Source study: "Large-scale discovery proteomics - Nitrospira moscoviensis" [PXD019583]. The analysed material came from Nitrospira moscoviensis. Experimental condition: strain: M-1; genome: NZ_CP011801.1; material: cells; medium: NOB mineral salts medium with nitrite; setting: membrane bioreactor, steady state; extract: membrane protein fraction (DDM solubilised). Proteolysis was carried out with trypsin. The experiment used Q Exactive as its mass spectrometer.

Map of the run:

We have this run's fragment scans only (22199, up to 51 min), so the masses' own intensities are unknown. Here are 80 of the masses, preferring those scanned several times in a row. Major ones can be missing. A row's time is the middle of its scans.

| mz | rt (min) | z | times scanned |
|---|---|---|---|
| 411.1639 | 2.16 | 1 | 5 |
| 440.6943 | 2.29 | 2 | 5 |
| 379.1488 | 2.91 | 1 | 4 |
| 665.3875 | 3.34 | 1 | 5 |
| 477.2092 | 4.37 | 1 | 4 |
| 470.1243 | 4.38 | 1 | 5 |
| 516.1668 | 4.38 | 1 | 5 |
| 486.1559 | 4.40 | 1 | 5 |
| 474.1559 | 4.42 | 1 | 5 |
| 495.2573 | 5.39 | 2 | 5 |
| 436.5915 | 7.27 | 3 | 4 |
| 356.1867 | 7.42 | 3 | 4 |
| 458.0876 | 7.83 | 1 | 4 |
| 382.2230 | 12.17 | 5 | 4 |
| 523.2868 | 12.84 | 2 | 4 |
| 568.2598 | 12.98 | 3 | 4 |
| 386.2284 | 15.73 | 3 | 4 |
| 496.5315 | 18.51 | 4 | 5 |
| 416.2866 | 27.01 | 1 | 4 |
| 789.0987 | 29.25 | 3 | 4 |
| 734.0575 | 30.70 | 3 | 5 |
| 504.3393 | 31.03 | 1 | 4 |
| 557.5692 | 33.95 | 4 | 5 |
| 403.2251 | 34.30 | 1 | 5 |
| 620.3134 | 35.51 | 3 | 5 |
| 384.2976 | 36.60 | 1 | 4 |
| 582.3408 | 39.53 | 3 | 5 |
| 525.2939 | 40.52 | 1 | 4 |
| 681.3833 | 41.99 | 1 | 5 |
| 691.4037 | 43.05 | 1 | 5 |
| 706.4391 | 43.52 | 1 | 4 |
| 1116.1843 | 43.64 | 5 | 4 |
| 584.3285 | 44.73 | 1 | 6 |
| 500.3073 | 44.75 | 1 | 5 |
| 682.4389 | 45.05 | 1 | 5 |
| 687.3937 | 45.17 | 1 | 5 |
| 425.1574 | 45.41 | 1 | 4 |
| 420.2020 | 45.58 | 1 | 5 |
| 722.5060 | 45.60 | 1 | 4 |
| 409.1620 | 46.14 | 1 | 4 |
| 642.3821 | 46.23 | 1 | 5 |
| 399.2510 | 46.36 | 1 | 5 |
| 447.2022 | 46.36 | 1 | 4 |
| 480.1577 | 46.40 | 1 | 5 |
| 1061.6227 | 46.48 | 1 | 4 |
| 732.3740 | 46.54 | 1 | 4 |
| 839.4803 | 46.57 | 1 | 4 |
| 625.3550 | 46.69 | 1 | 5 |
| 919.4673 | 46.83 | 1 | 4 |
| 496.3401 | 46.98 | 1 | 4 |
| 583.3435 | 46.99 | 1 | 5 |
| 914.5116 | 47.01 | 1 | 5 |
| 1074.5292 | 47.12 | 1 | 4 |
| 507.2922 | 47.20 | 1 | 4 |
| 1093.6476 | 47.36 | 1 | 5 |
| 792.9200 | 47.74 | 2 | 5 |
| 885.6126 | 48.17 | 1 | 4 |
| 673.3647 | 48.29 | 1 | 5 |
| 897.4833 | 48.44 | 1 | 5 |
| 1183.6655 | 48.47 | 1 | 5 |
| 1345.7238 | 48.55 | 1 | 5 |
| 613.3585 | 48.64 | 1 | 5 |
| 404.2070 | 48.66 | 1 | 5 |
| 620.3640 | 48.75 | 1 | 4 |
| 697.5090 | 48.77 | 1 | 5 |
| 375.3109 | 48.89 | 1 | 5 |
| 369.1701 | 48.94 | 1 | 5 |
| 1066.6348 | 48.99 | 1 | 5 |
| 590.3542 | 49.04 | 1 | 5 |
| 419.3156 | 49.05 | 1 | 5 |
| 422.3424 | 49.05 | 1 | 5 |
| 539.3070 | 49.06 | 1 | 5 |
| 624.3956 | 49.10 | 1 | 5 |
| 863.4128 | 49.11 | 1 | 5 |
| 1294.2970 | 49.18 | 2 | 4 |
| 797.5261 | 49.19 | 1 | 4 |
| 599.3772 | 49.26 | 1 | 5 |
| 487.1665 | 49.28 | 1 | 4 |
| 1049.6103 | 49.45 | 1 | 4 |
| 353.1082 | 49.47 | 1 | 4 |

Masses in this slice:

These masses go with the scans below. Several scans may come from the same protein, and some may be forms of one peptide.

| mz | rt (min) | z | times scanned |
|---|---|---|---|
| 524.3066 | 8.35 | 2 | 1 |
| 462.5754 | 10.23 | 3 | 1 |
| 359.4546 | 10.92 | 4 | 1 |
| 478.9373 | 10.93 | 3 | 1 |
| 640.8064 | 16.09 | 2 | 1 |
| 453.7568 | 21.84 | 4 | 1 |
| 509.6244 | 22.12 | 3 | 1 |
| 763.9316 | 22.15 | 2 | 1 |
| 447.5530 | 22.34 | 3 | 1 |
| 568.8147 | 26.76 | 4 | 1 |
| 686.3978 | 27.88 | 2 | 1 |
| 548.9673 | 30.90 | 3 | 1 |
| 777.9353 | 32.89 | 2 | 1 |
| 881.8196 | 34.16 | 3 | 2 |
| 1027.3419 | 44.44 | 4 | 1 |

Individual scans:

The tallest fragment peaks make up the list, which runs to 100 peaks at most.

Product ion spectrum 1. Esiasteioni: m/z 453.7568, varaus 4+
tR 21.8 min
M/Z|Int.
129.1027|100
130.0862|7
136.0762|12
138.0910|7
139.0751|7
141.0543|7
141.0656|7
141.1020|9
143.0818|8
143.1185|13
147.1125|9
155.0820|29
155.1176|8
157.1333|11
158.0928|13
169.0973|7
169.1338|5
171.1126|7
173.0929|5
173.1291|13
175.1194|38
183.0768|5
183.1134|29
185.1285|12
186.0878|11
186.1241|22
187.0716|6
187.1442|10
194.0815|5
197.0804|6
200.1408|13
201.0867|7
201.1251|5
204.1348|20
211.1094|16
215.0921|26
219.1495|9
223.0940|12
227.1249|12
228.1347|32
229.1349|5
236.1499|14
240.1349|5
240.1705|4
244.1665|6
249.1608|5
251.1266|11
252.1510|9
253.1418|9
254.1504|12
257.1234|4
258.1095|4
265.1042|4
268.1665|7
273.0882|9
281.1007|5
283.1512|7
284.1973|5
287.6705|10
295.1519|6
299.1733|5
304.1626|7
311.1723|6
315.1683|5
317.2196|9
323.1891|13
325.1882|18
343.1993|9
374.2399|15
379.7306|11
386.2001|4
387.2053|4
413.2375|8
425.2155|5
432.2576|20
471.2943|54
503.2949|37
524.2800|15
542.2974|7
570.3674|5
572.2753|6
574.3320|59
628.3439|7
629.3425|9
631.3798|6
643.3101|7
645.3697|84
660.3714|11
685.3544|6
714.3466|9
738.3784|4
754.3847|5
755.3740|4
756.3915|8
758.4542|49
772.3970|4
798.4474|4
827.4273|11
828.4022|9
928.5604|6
Top candidate: LNAAGKEAEGILAAAKER 99%
Protein: ATP synthase subunit b (atpF, A0A0K2GI75)
Peak annotations: 645.3697: y(6); 574.3320: y(5); 758.4542: y(7); 175.1194: y(1); 503.2949: y(4); 228.1347: b(2); 432.2576: y(3); 211.1094: b(2)-NH3; 323.1891: y(6)++; 200.1408: a(2); 158.0928: y(1)-NH3; 379.7306: y(7)++; 287.6705: y(5)++; 252.1510: y(4)++; 629.3425: y(12)++; 413.2375: int. EGIL; 304.1626: y(2); 628.3439: y(6)-NH3; 928.5604: y(9); 284.1973: int. GIL; 299.1733: b(3); 315.1683: int. GKE; 257.1234: int. NAA; 258.1095: int. AEG; 738.3784: b(8)-NH3
Further peaks fit a co-eluting peptide: EAKNVFTVPGIGK, charge 3, m/z 453.93; its peaks: 147.1125: y(1); 201.0867: b(2); 204.1348: y(2); 317.2196: y(3); 374.2399: y(4); 471.2943: y(5); 542.2974: b(5)

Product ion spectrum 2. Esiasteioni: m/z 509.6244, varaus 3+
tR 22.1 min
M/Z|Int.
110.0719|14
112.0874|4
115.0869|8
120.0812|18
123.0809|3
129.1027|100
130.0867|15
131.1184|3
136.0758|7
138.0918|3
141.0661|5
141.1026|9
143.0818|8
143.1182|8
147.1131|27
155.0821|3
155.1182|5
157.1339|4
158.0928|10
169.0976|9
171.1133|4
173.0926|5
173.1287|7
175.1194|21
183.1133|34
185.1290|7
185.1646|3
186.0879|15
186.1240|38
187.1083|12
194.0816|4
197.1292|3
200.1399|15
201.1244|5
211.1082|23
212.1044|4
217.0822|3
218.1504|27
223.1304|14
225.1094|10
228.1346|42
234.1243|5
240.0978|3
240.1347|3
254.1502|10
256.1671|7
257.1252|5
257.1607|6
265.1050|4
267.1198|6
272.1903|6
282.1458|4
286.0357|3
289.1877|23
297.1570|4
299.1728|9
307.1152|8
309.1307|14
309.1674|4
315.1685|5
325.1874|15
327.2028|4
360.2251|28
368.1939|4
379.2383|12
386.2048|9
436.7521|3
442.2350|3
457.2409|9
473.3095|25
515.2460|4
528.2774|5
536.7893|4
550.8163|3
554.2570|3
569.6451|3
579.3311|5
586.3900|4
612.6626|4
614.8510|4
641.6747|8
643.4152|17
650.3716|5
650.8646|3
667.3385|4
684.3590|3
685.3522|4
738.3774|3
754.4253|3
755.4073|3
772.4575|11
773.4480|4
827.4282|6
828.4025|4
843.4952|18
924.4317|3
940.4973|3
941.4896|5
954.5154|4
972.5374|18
Against scan 1, the neutral mass is about 285.15 Da lighter. Recurring here: scan 1's b(2) and b(3). Shifted by that mass: scan 1's y(3) to 147.1131 (y(1) here), y(4) to 218.1504 (y(2) here), y(5) to 289.1877 (y(3) here), y(6) to 360.2251 (y(4) here), y(7) to 473.3095 (y(5) here).
Top candidate: LNAAGKEAEGILAAAK 99%
Protein: ATP synthase subunit b (atpF, A0A0K2GI75)
Peak annotations: 129.1027: y(1)-H2O; 228.1346: b(2); 360.2251: y(4); 147.1131: y(1); 218.1504: y(2); 473.3095: y(5); 289.1877: y(3); 211.1082: b(2)-NH3; 972.5374: y(10); 843.4952: y(9); 643.4152: y(7); 200.1399: a(2); 130.0867: y(1)-NH3; 772.4575: y(8); 299.1728: b(3); 386.2048: int. AGKE; 256.1671: int. LAA; 257.1607: int. AGK; 315.1685: int. GKE; 201.1244: y(2)-NH3; 257.1252: int. NAA; 650.3716: y(14)++; 579.3311: y(12)++; 614.8510: y(13)++; 282.1458: b(3)-NH3; 586.3900: y(6); 327.2028: int. LAAA; 667.3385: b(7)-NH3; 297.1570: int. GKE-H2O; 755.4073: b(8); 550.8163: y(11)++; 738.3774: b(8)-NH3

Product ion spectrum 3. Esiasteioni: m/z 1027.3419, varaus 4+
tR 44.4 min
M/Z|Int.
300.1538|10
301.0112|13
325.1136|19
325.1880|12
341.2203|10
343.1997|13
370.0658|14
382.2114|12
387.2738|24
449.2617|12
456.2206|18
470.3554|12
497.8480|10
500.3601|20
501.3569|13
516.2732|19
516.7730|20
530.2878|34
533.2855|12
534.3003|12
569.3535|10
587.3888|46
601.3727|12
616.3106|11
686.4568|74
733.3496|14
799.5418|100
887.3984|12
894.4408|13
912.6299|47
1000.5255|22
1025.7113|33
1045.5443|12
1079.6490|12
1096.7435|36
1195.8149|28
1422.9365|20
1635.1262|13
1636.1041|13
Top candidate: AAVTGDTVGDPYKDTAGPAVNPMIKVINIVALLIVSLIVR picked at isotope +2 85%
Protein: K(+)-insensitive pyrophosphate-energized proton pump (hppA, A0A0K2GGC2)
Peak annotations: 799.5418: y(7); 686.4568: y(6); 912.6299: y(8); 587.3888: y(5); 1096.7435: y(10); 1025.7113: y(9); 1195.8149: y(11); 387.2738: y(3); 500.3601: y(4); 1422.9365: y(13); 343.1997: b(4); 894.4408: b(19)++; 325.1880: b(4)-H2O; 887.3984: b(10); 382.2114: b(5)-H2O; 341.2203: int. INI; 569.3535: int. PMIKV

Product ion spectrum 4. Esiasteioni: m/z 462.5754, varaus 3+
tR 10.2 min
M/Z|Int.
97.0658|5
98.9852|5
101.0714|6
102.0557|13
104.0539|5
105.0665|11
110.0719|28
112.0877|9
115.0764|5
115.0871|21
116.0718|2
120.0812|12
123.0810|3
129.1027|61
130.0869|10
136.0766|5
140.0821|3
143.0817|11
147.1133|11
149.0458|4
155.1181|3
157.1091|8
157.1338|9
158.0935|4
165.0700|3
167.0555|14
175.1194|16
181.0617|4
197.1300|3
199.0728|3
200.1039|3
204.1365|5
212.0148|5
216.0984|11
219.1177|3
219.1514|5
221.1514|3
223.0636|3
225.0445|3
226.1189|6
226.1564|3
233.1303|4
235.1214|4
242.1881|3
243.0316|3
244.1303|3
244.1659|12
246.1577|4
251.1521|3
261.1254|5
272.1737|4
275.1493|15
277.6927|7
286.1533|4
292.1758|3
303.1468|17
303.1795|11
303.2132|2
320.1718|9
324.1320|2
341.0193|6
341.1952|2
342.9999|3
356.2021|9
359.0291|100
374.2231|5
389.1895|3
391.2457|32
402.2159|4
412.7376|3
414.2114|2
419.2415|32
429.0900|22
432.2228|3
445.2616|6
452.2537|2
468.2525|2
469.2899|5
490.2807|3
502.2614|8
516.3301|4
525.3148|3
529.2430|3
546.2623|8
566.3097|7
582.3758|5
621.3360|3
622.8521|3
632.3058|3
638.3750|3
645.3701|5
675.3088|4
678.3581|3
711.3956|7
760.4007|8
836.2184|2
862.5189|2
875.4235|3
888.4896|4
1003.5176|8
Top candidate: AQRLLEENEQR 90%
Protein: ATP synthase subunit b (atpF, A0A0K2GI75)
Peak annotations: 175.1194: y(1); 102.0557: immonium E; 303.1795: y(2); 112.0877: immonium R-NH3; 356.2021: b(3); 157.1091: y(1)-H2O; 546.2623: y(4); 101.0714: immonium Q; 469.2899: b(4); 582.3758: b(5); 158.0935: y(1)-NH3; 675.3088: y(5); 286.1533: y(2)-NH3; 200.1039: b(2); 529.2430: y(4)-NH3; 432.2228: y(3); 414.2114: y(3)-H2O

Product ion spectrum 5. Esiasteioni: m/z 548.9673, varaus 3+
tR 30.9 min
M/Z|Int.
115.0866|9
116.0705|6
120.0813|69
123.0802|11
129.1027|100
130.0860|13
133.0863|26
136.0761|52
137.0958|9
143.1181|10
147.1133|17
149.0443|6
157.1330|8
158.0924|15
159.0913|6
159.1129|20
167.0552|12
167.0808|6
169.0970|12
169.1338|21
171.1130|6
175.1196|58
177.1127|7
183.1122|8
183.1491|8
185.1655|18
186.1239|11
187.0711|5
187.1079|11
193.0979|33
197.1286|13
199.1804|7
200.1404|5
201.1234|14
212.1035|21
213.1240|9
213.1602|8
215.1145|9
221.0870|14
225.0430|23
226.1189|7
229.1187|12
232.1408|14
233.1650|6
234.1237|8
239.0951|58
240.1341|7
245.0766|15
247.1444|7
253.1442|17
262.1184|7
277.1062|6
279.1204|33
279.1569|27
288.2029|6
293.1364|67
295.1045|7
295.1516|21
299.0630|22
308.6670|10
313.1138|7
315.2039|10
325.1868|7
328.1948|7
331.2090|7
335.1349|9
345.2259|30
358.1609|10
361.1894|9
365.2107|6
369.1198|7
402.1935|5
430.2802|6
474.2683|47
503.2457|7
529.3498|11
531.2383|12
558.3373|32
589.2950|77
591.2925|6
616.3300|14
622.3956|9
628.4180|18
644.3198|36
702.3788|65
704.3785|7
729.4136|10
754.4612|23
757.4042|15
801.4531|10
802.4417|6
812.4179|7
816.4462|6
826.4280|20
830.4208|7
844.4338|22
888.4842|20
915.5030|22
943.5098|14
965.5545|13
Top candidate: MNRELISVIDEIGR 90%
Protein: Transcription termination/antitermination protein NusA (nusA, A0A0K2GIS2)
Peak annotations: 589.2950: y(5); 702.3788: y(6); 175.1196: y(1); 474.2683: y(4); 644.3198: b(5); 345.2259: y(3); 844.4338: b(7); 295.1516: y(5)++; 888.4842: y(8); 826.4280: b(7)-H2O; 757.4042: b(6); 158.0924: y(1)-NH3; 232.1408: y(2); 943.5098: b(8); 616.3300: a(5); 531.2383: b(4); 801.4531: y(7); 729.4136: a(6); 358.1609: int. IDE; 215.1145: y(2)-NH3; 328.1948: y(3)-NH3; 816.4462: a(7); 402.1935: b(3)

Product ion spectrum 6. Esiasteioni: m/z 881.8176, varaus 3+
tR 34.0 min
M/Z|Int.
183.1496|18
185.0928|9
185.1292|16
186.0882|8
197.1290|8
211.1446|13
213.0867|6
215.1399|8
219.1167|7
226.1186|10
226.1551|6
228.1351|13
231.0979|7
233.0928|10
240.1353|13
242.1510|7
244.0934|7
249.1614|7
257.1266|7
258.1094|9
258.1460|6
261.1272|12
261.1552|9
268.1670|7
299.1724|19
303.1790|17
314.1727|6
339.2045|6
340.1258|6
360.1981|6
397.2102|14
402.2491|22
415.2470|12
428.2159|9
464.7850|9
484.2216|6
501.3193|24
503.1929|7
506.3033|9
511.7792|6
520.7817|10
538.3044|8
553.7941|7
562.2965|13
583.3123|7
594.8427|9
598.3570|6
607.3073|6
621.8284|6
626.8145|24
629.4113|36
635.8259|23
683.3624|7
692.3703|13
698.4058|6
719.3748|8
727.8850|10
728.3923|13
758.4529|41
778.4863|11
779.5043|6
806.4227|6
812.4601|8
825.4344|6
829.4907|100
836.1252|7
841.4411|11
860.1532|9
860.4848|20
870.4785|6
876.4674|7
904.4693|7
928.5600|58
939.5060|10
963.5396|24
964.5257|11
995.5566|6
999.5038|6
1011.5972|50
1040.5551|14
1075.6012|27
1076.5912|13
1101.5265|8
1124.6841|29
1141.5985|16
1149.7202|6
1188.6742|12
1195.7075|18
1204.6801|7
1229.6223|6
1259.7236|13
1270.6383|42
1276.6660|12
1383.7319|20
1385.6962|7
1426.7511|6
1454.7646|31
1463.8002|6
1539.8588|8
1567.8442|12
Top candidate: AVQEIRNQTTELALM[+15.9949]VAEKVVQR picked at isotope +1 99%
Protein: ATP synthase subunit b (atpF, A0A0K2GI75)
Peak annotations: 829.4907: y(7); 928.5600: y(8); 1011.5972: y(9)-CH4SO; 1270.6383: b(11); 758.4529: y(6); 629.4113: y(5); 1454.7646: b(13); 1124.6841: y(10)-CH4SO; 1075.6012: y(9); 626.8145: b(11)-H2O++; 501.3193: y(4); 635.8259: b(11)++; 402.2491: y(3); 860.4848: p-CH4SO+++ isotope; 1383.7319: b(12); 299.1724: b(3); 303.1790: y(2); 185.1292: int. LA; 1141.5985: b(10); 1040.5551: b(9); 562.2965: b(10)-H2O++; 240.1353: int. EK-H2O; 1259.7236: y(11); 692.3703: b(12)++; 228.1351: int. VQ; 728.3923: b(13)++ isotope; 1567.8442: b(14); 415.2470: y(7)++; 1188.6742: y(10); 261.1272: int. LM[+15.9949]; 964.5257: y(17)-H2O++; 939.5060: b(8); 727.8850: b(13)++; 520.7817: b(9)++; 464.7850: y(8)++; 506.3033: y(9)-CH4SO++; 594.8427: y(10)++; 860.1532: p-CH4SO+++; 258.1094: int. QE; 428.2159: b(4); 812.4601: y(7)-NH3; 538.3044: y(9)++; 719.3748: b(13)-NH3++; 1539.8588: a(14); 231.0979: int. TE; 683.3624: b(12)-H2O++; 258.1460: int. EK; 511.7792: b(9)-H2O++; 314.1727: int. ELA; 213.0867: int. TE-H2O; 360.1981: int. LM[+15.9949]V

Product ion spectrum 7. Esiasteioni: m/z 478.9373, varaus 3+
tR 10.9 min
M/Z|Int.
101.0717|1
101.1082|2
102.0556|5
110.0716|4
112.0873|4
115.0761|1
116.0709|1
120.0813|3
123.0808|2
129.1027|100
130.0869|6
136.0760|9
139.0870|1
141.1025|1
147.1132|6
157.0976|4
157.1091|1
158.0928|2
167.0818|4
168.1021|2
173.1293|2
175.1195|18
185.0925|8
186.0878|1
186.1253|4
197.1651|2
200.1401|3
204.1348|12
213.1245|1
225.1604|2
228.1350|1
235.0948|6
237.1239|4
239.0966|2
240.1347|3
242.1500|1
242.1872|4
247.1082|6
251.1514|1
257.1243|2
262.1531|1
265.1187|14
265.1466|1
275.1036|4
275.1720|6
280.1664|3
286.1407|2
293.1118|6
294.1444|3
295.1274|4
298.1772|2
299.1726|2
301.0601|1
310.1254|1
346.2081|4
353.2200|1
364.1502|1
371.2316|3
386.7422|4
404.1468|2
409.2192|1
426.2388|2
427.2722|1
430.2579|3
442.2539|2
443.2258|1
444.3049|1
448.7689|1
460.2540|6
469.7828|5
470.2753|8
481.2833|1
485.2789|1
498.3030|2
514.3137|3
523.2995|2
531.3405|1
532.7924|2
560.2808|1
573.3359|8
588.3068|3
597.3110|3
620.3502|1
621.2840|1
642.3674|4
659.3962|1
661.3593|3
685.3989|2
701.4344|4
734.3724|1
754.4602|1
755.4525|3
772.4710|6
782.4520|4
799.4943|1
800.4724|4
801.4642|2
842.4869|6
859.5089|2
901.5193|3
Top candidate: LKEYEAKLNAAGK 99%
Protein: ATP synthase subunit b (atpF, A0A0K2GI75)
Peak annotations: 129.1027: y(1)-H2O; 204.1348: y(2); 136.0760: immonium Y; 573.3359: y(6); 130.0869: y(1)-NH3; 147.1132: y(1); 772.4710: y(8); 460.2540: y(5); 275.1720: y(3); 102.0556: immonium E; 242.1872: b(2); 346.2081: y(4); 701.4344: y(7); 186.1253: y(2)-H2O; 386.7422: y(8)++; 755.4525: y(8)-NH3; 588.3068: y(11)-H2O++; 597.3110: y(11)++; 371.2316: b(3); 901.5193: y(9); 661.3593: y(12)++; 442.2539: y(9)-H2O++; 532.7924: y(10)++; 299.1726: int. LNA; 257.1243: int. NAA; 101.1082: immonium K; 225.1604: b(2)-NH3; 734.3724: b(6); 443.2258: y(5)-NH3; 364.1502: int. YEA; 353.2200: b(3)-H2O

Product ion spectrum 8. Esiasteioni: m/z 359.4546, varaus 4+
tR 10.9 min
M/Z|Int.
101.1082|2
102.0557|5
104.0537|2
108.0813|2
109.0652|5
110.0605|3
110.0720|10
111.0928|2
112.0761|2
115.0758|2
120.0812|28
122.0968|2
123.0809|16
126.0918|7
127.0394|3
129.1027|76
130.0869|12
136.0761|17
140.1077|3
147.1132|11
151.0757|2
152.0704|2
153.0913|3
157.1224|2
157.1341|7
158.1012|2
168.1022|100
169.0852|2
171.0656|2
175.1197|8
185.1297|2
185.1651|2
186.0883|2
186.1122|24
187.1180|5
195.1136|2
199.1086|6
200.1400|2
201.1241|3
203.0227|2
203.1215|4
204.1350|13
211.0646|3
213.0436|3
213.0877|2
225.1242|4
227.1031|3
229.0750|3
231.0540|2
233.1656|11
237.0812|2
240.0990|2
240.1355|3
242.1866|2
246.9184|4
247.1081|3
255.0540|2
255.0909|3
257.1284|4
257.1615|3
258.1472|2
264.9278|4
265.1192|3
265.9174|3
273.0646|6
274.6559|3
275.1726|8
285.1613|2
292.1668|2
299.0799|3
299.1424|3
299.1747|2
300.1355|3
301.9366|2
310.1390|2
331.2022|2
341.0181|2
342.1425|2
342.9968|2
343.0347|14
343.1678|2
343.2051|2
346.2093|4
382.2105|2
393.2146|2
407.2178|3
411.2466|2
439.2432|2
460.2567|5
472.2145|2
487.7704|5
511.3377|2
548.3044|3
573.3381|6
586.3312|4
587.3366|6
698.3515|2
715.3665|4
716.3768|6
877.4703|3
Same neutral mass as scan 7, in a different charge state and at about the same time. Shared peaks include scan 7's b(2), y(1), y(2), y(3), y(4), y(5) and y(6).
Top candidate: LKEYEAKLNAAGK 90%
Protein: ATP synthase subunit b (atpF, A0A0K2GI75)
Peak annotations: 129.1027: y(1)-H2O; 136.0761: immonium Y; 204.1350: y(2); 130.0869: y(1)-NH3; 147.1132: y(1); 275.1726: y(3); 573.3381: y(6); 102.0557: immonium E; 460.2567: y(5); 346.2093: y(4); 257.1615: y(3)-H2O; 101.1082: immonium K; 258.1472: y(3)-NH3; 242.1866: b(2)

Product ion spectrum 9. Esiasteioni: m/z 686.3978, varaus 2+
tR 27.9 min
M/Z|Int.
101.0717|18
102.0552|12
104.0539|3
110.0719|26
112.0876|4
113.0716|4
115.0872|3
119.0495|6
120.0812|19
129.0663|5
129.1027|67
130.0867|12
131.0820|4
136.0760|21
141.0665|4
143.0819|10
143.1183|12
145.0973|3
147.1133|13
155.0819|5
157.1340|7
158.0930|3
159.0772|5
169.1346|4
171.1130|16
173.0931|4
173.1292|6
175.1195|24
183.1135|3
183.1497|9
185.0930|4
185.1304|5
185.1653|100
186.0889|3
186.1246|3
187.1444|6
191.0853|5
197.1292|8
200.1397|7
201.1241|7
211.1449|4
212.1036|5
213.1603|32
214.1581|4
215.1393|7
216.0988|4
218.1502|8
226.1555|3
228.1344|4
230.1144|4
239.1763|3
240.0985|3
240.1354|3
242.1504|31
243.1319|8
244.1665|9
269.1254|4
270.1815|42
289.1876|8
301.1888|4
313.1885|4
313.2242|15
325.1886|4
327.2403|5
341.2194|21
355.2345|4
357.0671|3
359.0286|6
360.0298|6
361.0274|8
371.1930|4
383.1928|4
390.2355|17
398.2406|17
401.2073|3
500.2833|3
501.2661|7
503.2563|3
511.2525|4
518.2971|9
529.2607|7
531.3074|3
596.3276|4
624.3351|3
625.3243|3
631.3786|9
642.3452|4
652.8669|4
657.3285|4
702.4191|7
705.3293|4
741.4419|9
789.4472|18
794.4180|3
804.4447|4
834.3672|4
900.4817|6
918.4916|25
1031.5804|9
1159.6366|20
Top candidate: VIGAIESALQTAAK 99%
Protein: Transcription termination/antitermination protein NusA (nusA, A0A0K2GIS2)
Peak annotations: 185.1653: a(2); 129.1027: y(1)-H2O; 270.1815: b(3); 213.1603: b(2); 242.1504: int. IGA; 918.4916: y(9); 341.2194: b(4); 1159.6366: y(12); 101.0717: immonium Q; 789.4472: y(8); 390.2355: y(4); 313.2242: a(4); 147.1133: y(1); 102.0552: immonium E; 130.0867: y(1)-NH3; 1031.5804: y(10); 518.2971: y(5); 631.3786: y(6); 218.1502: y(2); 289.1876: y(3); 501.2661: y(5)-NH3; 702.4191: y(7); 200.1397: y(2)-H2O; 201.1241: y(2)-NH3; 900.4817: y(9)-H2O; 371.1930: int. GAIE; 355.2345: int. IGAI; 313.1885: int. ALQ; 500.2833: y(5)-H2O; 401.2073: int. AIES

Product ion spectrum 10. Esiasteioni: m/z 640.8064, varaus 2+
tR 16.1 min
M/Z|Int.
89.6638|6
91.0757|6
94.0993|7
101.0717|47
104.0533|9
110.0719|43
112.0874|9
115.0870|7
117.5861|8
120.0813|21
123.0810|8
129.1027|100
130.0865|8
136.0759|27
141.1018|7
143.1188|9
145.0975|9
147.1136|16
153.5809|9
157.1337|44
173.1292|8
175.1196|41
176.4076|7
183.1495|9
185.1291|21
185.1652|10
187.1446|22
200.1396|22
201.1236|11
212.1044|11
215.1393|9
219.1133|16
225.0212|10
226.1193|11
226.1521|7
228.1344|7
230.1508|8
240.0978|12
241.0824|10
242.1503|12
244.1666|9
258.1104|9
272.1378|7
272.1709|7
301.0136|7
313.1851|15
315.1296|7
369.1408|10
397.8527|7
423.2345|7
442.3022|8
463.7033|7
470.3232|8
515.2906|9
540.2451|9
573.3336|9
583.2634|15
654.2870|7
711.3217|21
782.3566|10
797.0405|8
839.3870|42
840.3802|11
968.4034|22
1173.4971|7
Top candidate: AIQEGAGAYMNR 99%
Protein: K(+)-insensitive pyrophosphate-energized proton pump (hppA, A0A0K2GGC2)
Peak annotations: 101.0717: immonium Q; 157.1337: a(2); 839.3870: y(8); 175.1196: y(1); 136.0759: immonium Y; 185.1291: b(2); 711.3217: y(6); 583.2634: y(4); 313.1851: b(3); 782.3566: y(7); 112.0874: immonium R-NH3; 104.0533: immonium M; 315.1296: int. QEG; 272.1378: y(2)-NH3

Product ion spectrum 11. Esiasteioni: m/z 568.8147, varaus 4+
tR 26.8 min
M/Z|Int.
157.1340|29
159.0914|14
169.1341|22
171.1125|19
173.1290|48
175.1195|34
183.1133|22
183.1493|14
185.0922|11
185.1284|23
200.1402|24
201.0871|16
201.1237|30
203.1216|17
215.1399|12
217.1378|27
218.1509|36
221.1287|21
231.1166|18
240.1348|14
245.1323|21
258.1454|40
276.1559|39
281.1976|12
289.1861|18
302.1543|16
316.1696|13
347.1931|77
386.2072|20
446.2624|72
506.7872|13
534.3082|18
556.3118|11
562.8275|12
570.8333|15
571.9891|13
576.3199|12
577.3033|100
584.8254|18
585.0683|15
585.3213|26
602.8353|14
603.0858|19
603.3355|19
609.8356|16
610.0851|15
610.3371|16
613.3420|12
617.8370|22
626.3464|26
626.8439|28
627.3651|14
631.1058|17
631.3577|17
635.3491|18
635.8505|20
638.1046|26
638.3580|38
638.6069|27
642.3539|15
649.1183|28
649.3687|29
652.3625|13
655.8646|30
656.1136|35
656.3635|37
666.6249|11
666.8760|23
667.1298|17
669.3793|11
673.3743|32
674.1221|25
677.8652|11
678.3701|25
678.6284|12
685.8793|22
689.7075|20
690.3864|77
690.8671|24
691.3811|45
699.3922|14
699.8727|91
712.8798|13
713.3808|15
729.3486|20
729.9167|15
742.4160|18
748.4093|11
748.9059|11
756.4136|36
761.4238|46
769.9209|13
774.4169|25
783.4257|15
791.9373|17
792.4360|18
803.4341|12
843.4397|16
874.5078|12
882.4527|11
Top candidate: KAVQEIRNQTTELALMVAEK 99%
Protein: ATP synthase subunit b (atpF, A0A0K2GI75)
Peak annotations: 577.3033: y(5); 699.8727: b(12)++; 347.1931: y(3); 690.3864: y(6); 446.2624: y(4); 761.4238: y(7); 258.1454: y(2)-H2O; 276.1559: y(2); 756.4136: b(13)++; 626.8439: b(11)-NH3++; 626.3464: b(11)-H2O++; 690.8671: b(12)-H2O++; 200.1402: b(2); 183.1133: b(2)-NH3; 635.8505: b(11)++ isotope; 792.4360: b(14)++ isotope; 534.3082: b(9)++; 584.8254: b(10)++; 635.3491: b(11)++; 791.9373: b(14)++; 302.1543: int. MVA; 783.4257: b(14)-NH3++; 316.1696: int. ALM; 652.3625: b(6)-NH3; 874.5078: y(8); 281.1976: b(3)-H2O; 556.3118: b(5)

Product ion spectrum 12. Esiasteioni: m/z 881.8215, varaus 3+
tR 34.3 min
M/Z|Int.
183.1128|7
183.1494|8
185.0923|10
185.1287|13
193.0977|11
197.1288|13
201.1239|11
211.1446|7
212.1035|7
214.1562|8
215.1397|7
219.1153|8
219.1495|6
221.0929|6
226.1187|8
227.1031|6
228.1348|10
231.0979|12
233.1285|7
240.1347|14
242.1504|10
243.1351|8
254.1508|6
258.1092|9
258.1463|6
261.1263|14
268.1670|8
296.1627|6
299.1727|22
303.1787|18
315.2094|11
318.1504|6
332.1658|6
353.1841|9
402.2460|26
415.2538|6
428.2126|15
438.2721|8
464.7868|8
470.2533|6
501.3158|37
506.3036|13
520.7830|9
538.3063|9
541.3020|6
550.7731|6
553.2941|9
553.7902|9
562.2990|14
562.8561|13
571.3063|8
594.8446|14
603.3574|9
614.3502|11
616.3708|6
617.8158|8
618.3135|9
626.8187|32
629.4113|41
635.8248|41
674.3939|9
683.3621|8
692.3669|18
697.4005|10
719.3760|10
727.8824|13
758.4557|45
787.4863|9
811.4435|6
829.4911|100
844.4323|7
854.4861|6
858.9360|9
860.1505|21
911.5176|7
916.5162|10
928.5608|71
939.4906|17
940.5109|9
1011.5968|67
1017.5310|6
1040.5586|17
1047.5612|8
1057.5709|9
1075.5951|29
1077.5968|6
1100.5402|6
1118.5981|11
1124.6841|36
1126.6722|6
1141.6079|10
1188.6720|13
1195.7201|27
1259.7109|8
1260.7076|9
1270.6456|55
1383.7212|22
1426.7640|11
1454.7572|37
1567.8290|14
Top candidate: AVQEIRNQTTELALM[+15.9949]VAEKVVQR picked at isotope +1 99%
Protein: ATP synthase subunit b (atpF, A0A0K2GI75)
Peak annotations: 829.4911: y(7); 928.5608: y(8); 1011.5968: y(9)-CH4SO; 1270.6456: b(11); 758.4557: y(6); 629.4113: y(5); 635.8248: b(11)++; 1454.7572: b(13); 501.3158: y(4); 1124.6841: y(10)-CH4SO; 626.8187: b(11)-H2O++; 1075.5951: y(9); 1195.7201: y(11)-CH4SO; 402.2460: y(3); 1383.7212: b(12); 299.1727: b(3); 860.1505: p-CH4SO+++; 303.1787: y(2); 692.3669: b(12)++; 1040.5586: b(9); 939.4906: b(8); 428.2126: b(4); 562.2990: b(10)-H2O++; 261.1263: int. LM[+15.9949]; 594.8446: y(10)++; 1567.8290: b(14); 240.1347: int. EK-H2O; 727.8824: b(13)++; 506.3036: y(9)-CH4SO++; 185.1287: int. LA; 1188.6720: y(10); 231.0979: int. TE; 1426.7640: a(13); 315.2094: y(5)++; 697.4005: b(6); 1141.6079: b(10); 228.1348: int. VQ; 719.3760: b(13)-NH3++; 916.5162: y(16)++; 258.1092: int. QE; 1260.7076: y(11) isotope; 520.7830: b(9)++; 538.3063: y(9)++; 1057.5709: y(9)-H2O; 683.3621: b(12)-H2O++; 1259.7109: y(11); 464.7868: y(8)++; 571.3063: b(10)++; 243.1351: int. EI; 215.1397: int. EI-CO; 911.5176: y(8)-NH3; 541.3020: b(5); 811.4435: b(7); 415.2538: y(7)++; 470.2533: b(8)++; 318.1504: int. M[+15.9949]VA; 332.1658: int. ALM[+15.9949]; 258.1463: int. EK

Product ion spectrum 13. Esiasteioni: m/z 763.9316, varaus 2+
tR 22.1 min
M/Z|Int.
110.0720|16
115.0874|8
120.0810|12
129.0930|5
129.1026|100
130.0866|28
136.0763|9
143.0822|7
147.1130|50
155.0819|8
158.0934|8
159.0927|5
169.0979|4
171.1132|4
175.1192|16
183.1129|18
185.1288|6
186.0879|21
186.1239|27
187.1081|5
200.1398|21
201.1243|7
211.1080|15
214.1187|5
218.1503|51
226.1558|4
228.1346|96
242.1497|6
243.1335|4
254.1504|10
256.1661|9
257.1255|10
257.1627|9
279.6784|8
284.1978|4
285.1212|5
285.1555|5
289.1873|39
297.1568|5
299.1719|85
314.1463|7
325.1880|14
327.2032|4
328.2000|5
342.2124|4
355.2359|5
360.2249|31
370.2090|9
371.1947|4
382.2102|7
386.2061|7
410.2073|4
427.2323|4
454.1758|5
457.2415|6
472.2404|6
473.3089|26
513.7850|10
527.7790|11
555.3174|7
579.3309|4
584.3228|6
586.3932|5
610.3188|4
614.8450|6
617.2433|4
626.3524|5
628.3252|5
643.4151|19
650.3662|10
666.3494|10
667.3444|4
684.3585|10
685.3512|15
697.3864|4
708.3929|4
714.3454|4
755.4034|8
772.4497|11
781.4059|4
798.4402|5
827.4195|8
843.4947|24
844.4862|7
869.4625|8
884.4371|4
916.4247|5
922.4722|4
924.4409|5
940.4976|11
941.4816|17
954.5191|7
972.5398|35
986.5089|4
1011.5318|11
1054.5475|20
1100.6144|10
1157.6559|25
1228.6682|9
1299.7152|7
Same neutral mass as scan 2, at another charge and at about the same time. The peaks in common include scan 2's y(6), y(7), y(8), y(9), y(10), y(12)++, y(13)++ and y(14)++.
Top candidate: LNAAGKEAEGILAAAK 99%
Protein: ATP synthase subunit b (atpF, A0A0K2GI75)
Peak annotations: 129.1026: y(1)-H2O; 228.1346: b(2); 299.1719: b(3); 218.1503: y(2); 147.1130: y(1); 289.1873: y(3); 972.5398: y(10); 360.2249: y(4); 130.0866: y(1)-NH3; 186.1239: int. GK; 473.3089: y(5); 1157.6559: y(12); 843.4947: y(9); 200.1398: a(2); 186.0879: int. NA; 1054.5475: b(11); 643.4151: y(7); 941.4816: b(10); 211.1080: b(2)-NH3; 527.7790: b(11)++; 772.4497: y(8); 257.1255: int. NAA; 666.3494: b(7)-H2O; 650.3662: y(14)++; 684.3585: b(7); 257.1627: int. AGK; 370.2090: b(4); 256.1661: int. LAA; 115.0874: int. AA-CO; 158.0934: int. NA-CO; 755.4034: b(8); 314.1463: int. NAAG; 201.1243: y(2)-NH3; 386.2061: int. AGKE; 555.3174: b(6); 143.0822: int. AA; 954.5191: y(10)-H2O; 1299.7152: y(14); 185.1288: int. LA; 614.8450: y(13)++; 584.3228: b(12)++; 214.1187: int. AAA; 328.2000: int. AAGK; 586.3932: y(6); 355.2359: int. GILA; 924.4409: b(10)-NH3; 579.3309: y(12)++; 284.1978: int. GIL; 327.2032: int. LAAA; 371.1947: int. AEGI; 342.2124: y(4)-H2O; 884.4371: b(9); 427.2323: b(5); 667.3444: b(7)-NH3; 410.2073: b(5)-NH3; 171.1132: int. GI

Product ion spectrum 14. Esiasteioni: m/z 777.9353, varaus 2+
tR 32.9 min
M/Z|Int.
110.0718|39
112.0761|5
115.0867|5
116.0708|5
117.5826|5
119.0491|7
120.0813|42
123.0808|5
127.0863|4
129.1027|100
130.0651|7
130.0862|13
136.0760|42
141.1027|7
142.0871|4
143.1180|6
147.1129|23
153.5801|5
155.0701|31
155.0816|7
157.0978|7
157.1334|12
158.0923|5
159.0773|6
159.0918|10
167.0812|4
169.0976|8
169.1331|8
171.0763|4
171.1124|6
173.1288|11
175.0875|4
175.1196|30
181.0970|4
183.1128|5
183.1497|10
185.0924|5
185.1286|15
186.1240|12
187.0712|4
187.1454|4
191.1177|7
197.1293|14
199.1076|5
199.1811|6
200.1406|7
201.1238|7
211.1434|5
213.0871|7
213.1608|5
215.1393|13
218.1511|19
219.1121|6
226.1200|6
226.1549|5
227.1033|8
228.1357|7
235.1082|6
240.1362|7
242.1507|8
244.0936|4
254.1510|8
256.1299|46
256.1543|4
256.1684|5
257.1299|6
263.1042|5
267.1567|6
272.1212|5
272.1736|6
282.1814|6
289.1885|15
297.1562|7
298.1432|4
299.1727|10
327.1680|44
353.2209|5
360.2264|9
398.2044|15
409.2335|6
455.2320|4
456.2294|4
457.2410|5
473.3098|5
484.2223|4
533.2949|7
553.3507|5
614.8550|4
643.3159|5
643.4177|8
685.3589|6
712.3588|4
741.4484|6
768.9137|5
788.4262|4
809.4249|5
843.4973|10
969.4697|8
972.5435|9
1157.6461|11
Relative to scan 2, the neutral mass is about 28.00 Da heavier. The peaks in common include scan 2's y(2), y(3), y(4), y(5), y(7), y(9), y(10) and y(13)++. Shifted by that mass: that scan's b(3) to 327.1680.
Top candidate: [+27.9949]-LNAAGKEAEGILAAAK 90%
Protein: ATP synthase subunit b (atpF, A0A0K2GI75)
Peak annotations: 129.1027: y(1)-H2O; 256.1299: b(2); 327.1680: b(3); 147.1129: y(1); 218.1511: y(2); 398.2044: b(4); 289.1885: y(3); 130.0862: y(1)-NH3; 1157.6461: y(12); 299.1727: a(3); 843.4973: y(9); 360.2264: y(4); 972.5435: y(10); 969.4697: b(10); 643.4177: y(7); 200.1406: y(2)-H2O; 201.1238: y(2)-NH3; 228.1357: a(2); 473.3098: y(5); 256.1684: int. LAA; 455.2320: b(5); 614.8550: y(13)++; 712.3588: b(7); 142.0871: b(1)

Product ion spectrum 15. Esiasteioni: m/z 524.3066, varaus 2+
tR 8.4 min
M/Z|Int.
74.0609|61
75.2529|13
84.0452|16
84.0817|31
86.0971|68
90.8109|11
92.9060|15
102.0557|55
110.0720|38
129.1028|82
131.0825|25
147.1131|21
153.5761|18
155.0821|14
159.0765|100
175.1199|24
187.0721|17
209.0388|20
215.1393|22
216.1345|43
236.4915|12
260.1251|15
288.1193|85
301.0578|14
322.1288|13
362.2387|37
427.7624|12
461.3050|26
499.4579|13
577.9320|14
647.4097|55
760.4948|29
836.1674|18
Top candidate: TGEISVVSKK 99%
Protein: Transcription termination/antitermination protein NusA (nusA, A0A0K2GIS2)
Peak annotations: 159.0765: b(2); 288.1193: b(3); 129.1028: y(1)-H2O; 86.0971: immonium L/I; 74.0609: a(1); 102.0557: immonium E; 647.4097: y(6); 216.1345: int. SK; 362.2387: y(3); 84.0817: immonium K-NH3; 760.4948: y(7); 461.3050: y(4); 131.0825: a(2); 147.1131: y(1); 187.0721: int. GE; 84.0452: immonium E-H2O; 260.1251: a(3)

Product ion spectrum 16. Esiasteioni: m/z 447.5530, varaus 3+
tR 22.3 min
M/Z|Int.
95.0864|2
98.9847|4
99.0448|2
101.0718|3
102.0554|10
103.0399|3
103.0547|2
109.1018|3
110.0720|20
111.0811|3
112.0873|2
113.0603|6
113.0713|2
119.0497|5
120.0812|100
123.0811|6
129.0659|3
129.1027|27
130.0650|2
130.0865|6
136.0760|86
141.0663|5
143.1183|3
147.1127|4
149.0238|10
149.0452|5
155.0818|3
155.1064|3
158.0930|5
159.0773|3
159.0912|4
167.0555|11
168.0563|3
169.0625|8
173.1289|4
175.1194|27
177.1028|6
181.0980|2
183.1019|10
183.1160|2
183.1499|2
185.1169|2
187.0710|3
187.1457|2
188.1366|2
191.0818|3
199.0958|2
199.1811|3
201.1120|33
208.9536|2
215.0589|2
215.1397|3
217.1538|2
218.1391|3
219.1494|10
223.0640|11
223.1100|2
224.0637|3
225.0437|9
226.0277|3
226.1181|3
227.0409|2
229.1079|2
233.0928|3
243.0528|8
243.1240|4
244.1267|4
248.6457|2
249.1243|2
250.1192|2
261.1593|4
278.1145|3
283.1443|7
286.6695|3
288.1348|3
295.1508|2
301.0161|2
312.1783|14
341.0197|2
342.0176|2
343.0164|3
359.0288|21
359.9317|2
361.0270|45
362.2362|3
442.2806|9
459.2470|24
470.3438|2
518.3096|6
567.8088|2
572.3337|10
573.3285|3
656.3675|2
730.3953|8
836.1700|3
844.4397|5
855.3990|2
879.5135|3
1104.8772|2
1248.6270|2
Top candidate: EGFYNGTIFHR 99%
Protein: Peptidyl-prolyl cis-trans isomerase (ppiA, A0A0K2G8B9)
Peak annotations: 120.0812: immonium F; 136.0760: immonium Y; 175.1194: y(1); 459.2470: y(3); 110.0720: immonium H; 312.1783: y(2); 572.3337: y(4); 102.0554: a(1); 169.0625: b(2)-H2O; 730.3953: y(6); 844.4397: y(7); 158.0930: y(1)-NH3; 261.1593: int. IF; 159.0773: a(2); 215.1397: int. TI; 286.6695: y(4)++; 187.0710: b(2); 278.1145: int. YN; 295.1508: y(2)-NH3; 250.1192: int. YN-CO; 187.1457: int. TI-CO; 112.0873: immonium R-NH3

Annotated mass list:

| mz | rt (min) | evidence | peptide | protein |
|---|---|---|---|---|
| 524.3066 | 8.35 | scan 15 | TGEISVVSKK | nusA |
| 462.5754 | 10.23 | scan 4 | AQRLLEENEQR | atpF |
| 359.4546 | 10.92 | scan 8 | LKEYEAKLNAAGK | atpF |
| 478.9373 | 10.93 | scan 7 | LKEYEAKLNAAGK | atpF |
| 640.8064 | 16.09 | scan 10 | AIQEGAGAYMNR | hppA |
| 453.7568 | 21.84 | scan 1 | LNAAGKEAEGILAAAKER | atpF |
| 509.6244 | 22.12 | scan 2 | LNAAGKEAEGILAAAK | atpF |
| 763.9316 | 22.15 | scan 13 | LNAAGKEAEGILAAAK | atpF |
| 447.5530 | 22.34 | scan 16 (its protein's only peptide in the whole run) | EGFYNGTIFHR | ppiA (rests on one peptide) |
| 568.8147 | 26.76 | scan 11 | KAVQEIRNQTTELALMVAEK | atpF |
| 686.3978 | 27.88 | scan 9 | VIGAIESALQTAAK | nusA |
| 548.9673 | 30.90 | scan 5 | MNRELISVIDEIGR | nusA |
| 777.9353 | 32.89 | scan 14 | [+27.9949]-LNAAGKEAEGILAAAK | atpF |
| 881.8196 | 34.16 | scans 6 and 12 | AVQEIRNQTTELALM[+15.9949]VAEKVVQR picked at isotope +1 | atpF |
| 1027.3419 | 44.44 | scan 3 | AAVTGDTVGDPYKDTAGPAVNPMIKVINIVALLIVSLIVR picked at isotope +2 | hppA |

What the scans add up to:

- Scans 1, 2, 4, 6, 7, 8, 11, 12, 13 and 14: 6 peptides of ATP synthase subunit b (atpF, A0A0K2GI75). These scans cover residues 64-99 and 121-144 of its 168 residues.
- Scans 3 and 10: 2 peptides of K(+)-insensitive pyrophosphate-energized proton pump (hppA, A0A0K2GGC2). These scans cover residues 44-55 and 646-685 of its 685 residues.
- Scans 5, 9 and 15: 3 peptides of Transcription termination/antitermination protein NusA (nusA, A0A0K2GIS2). These scans cover residues 1-14, 23-36 and 53-62 of its 389 residues.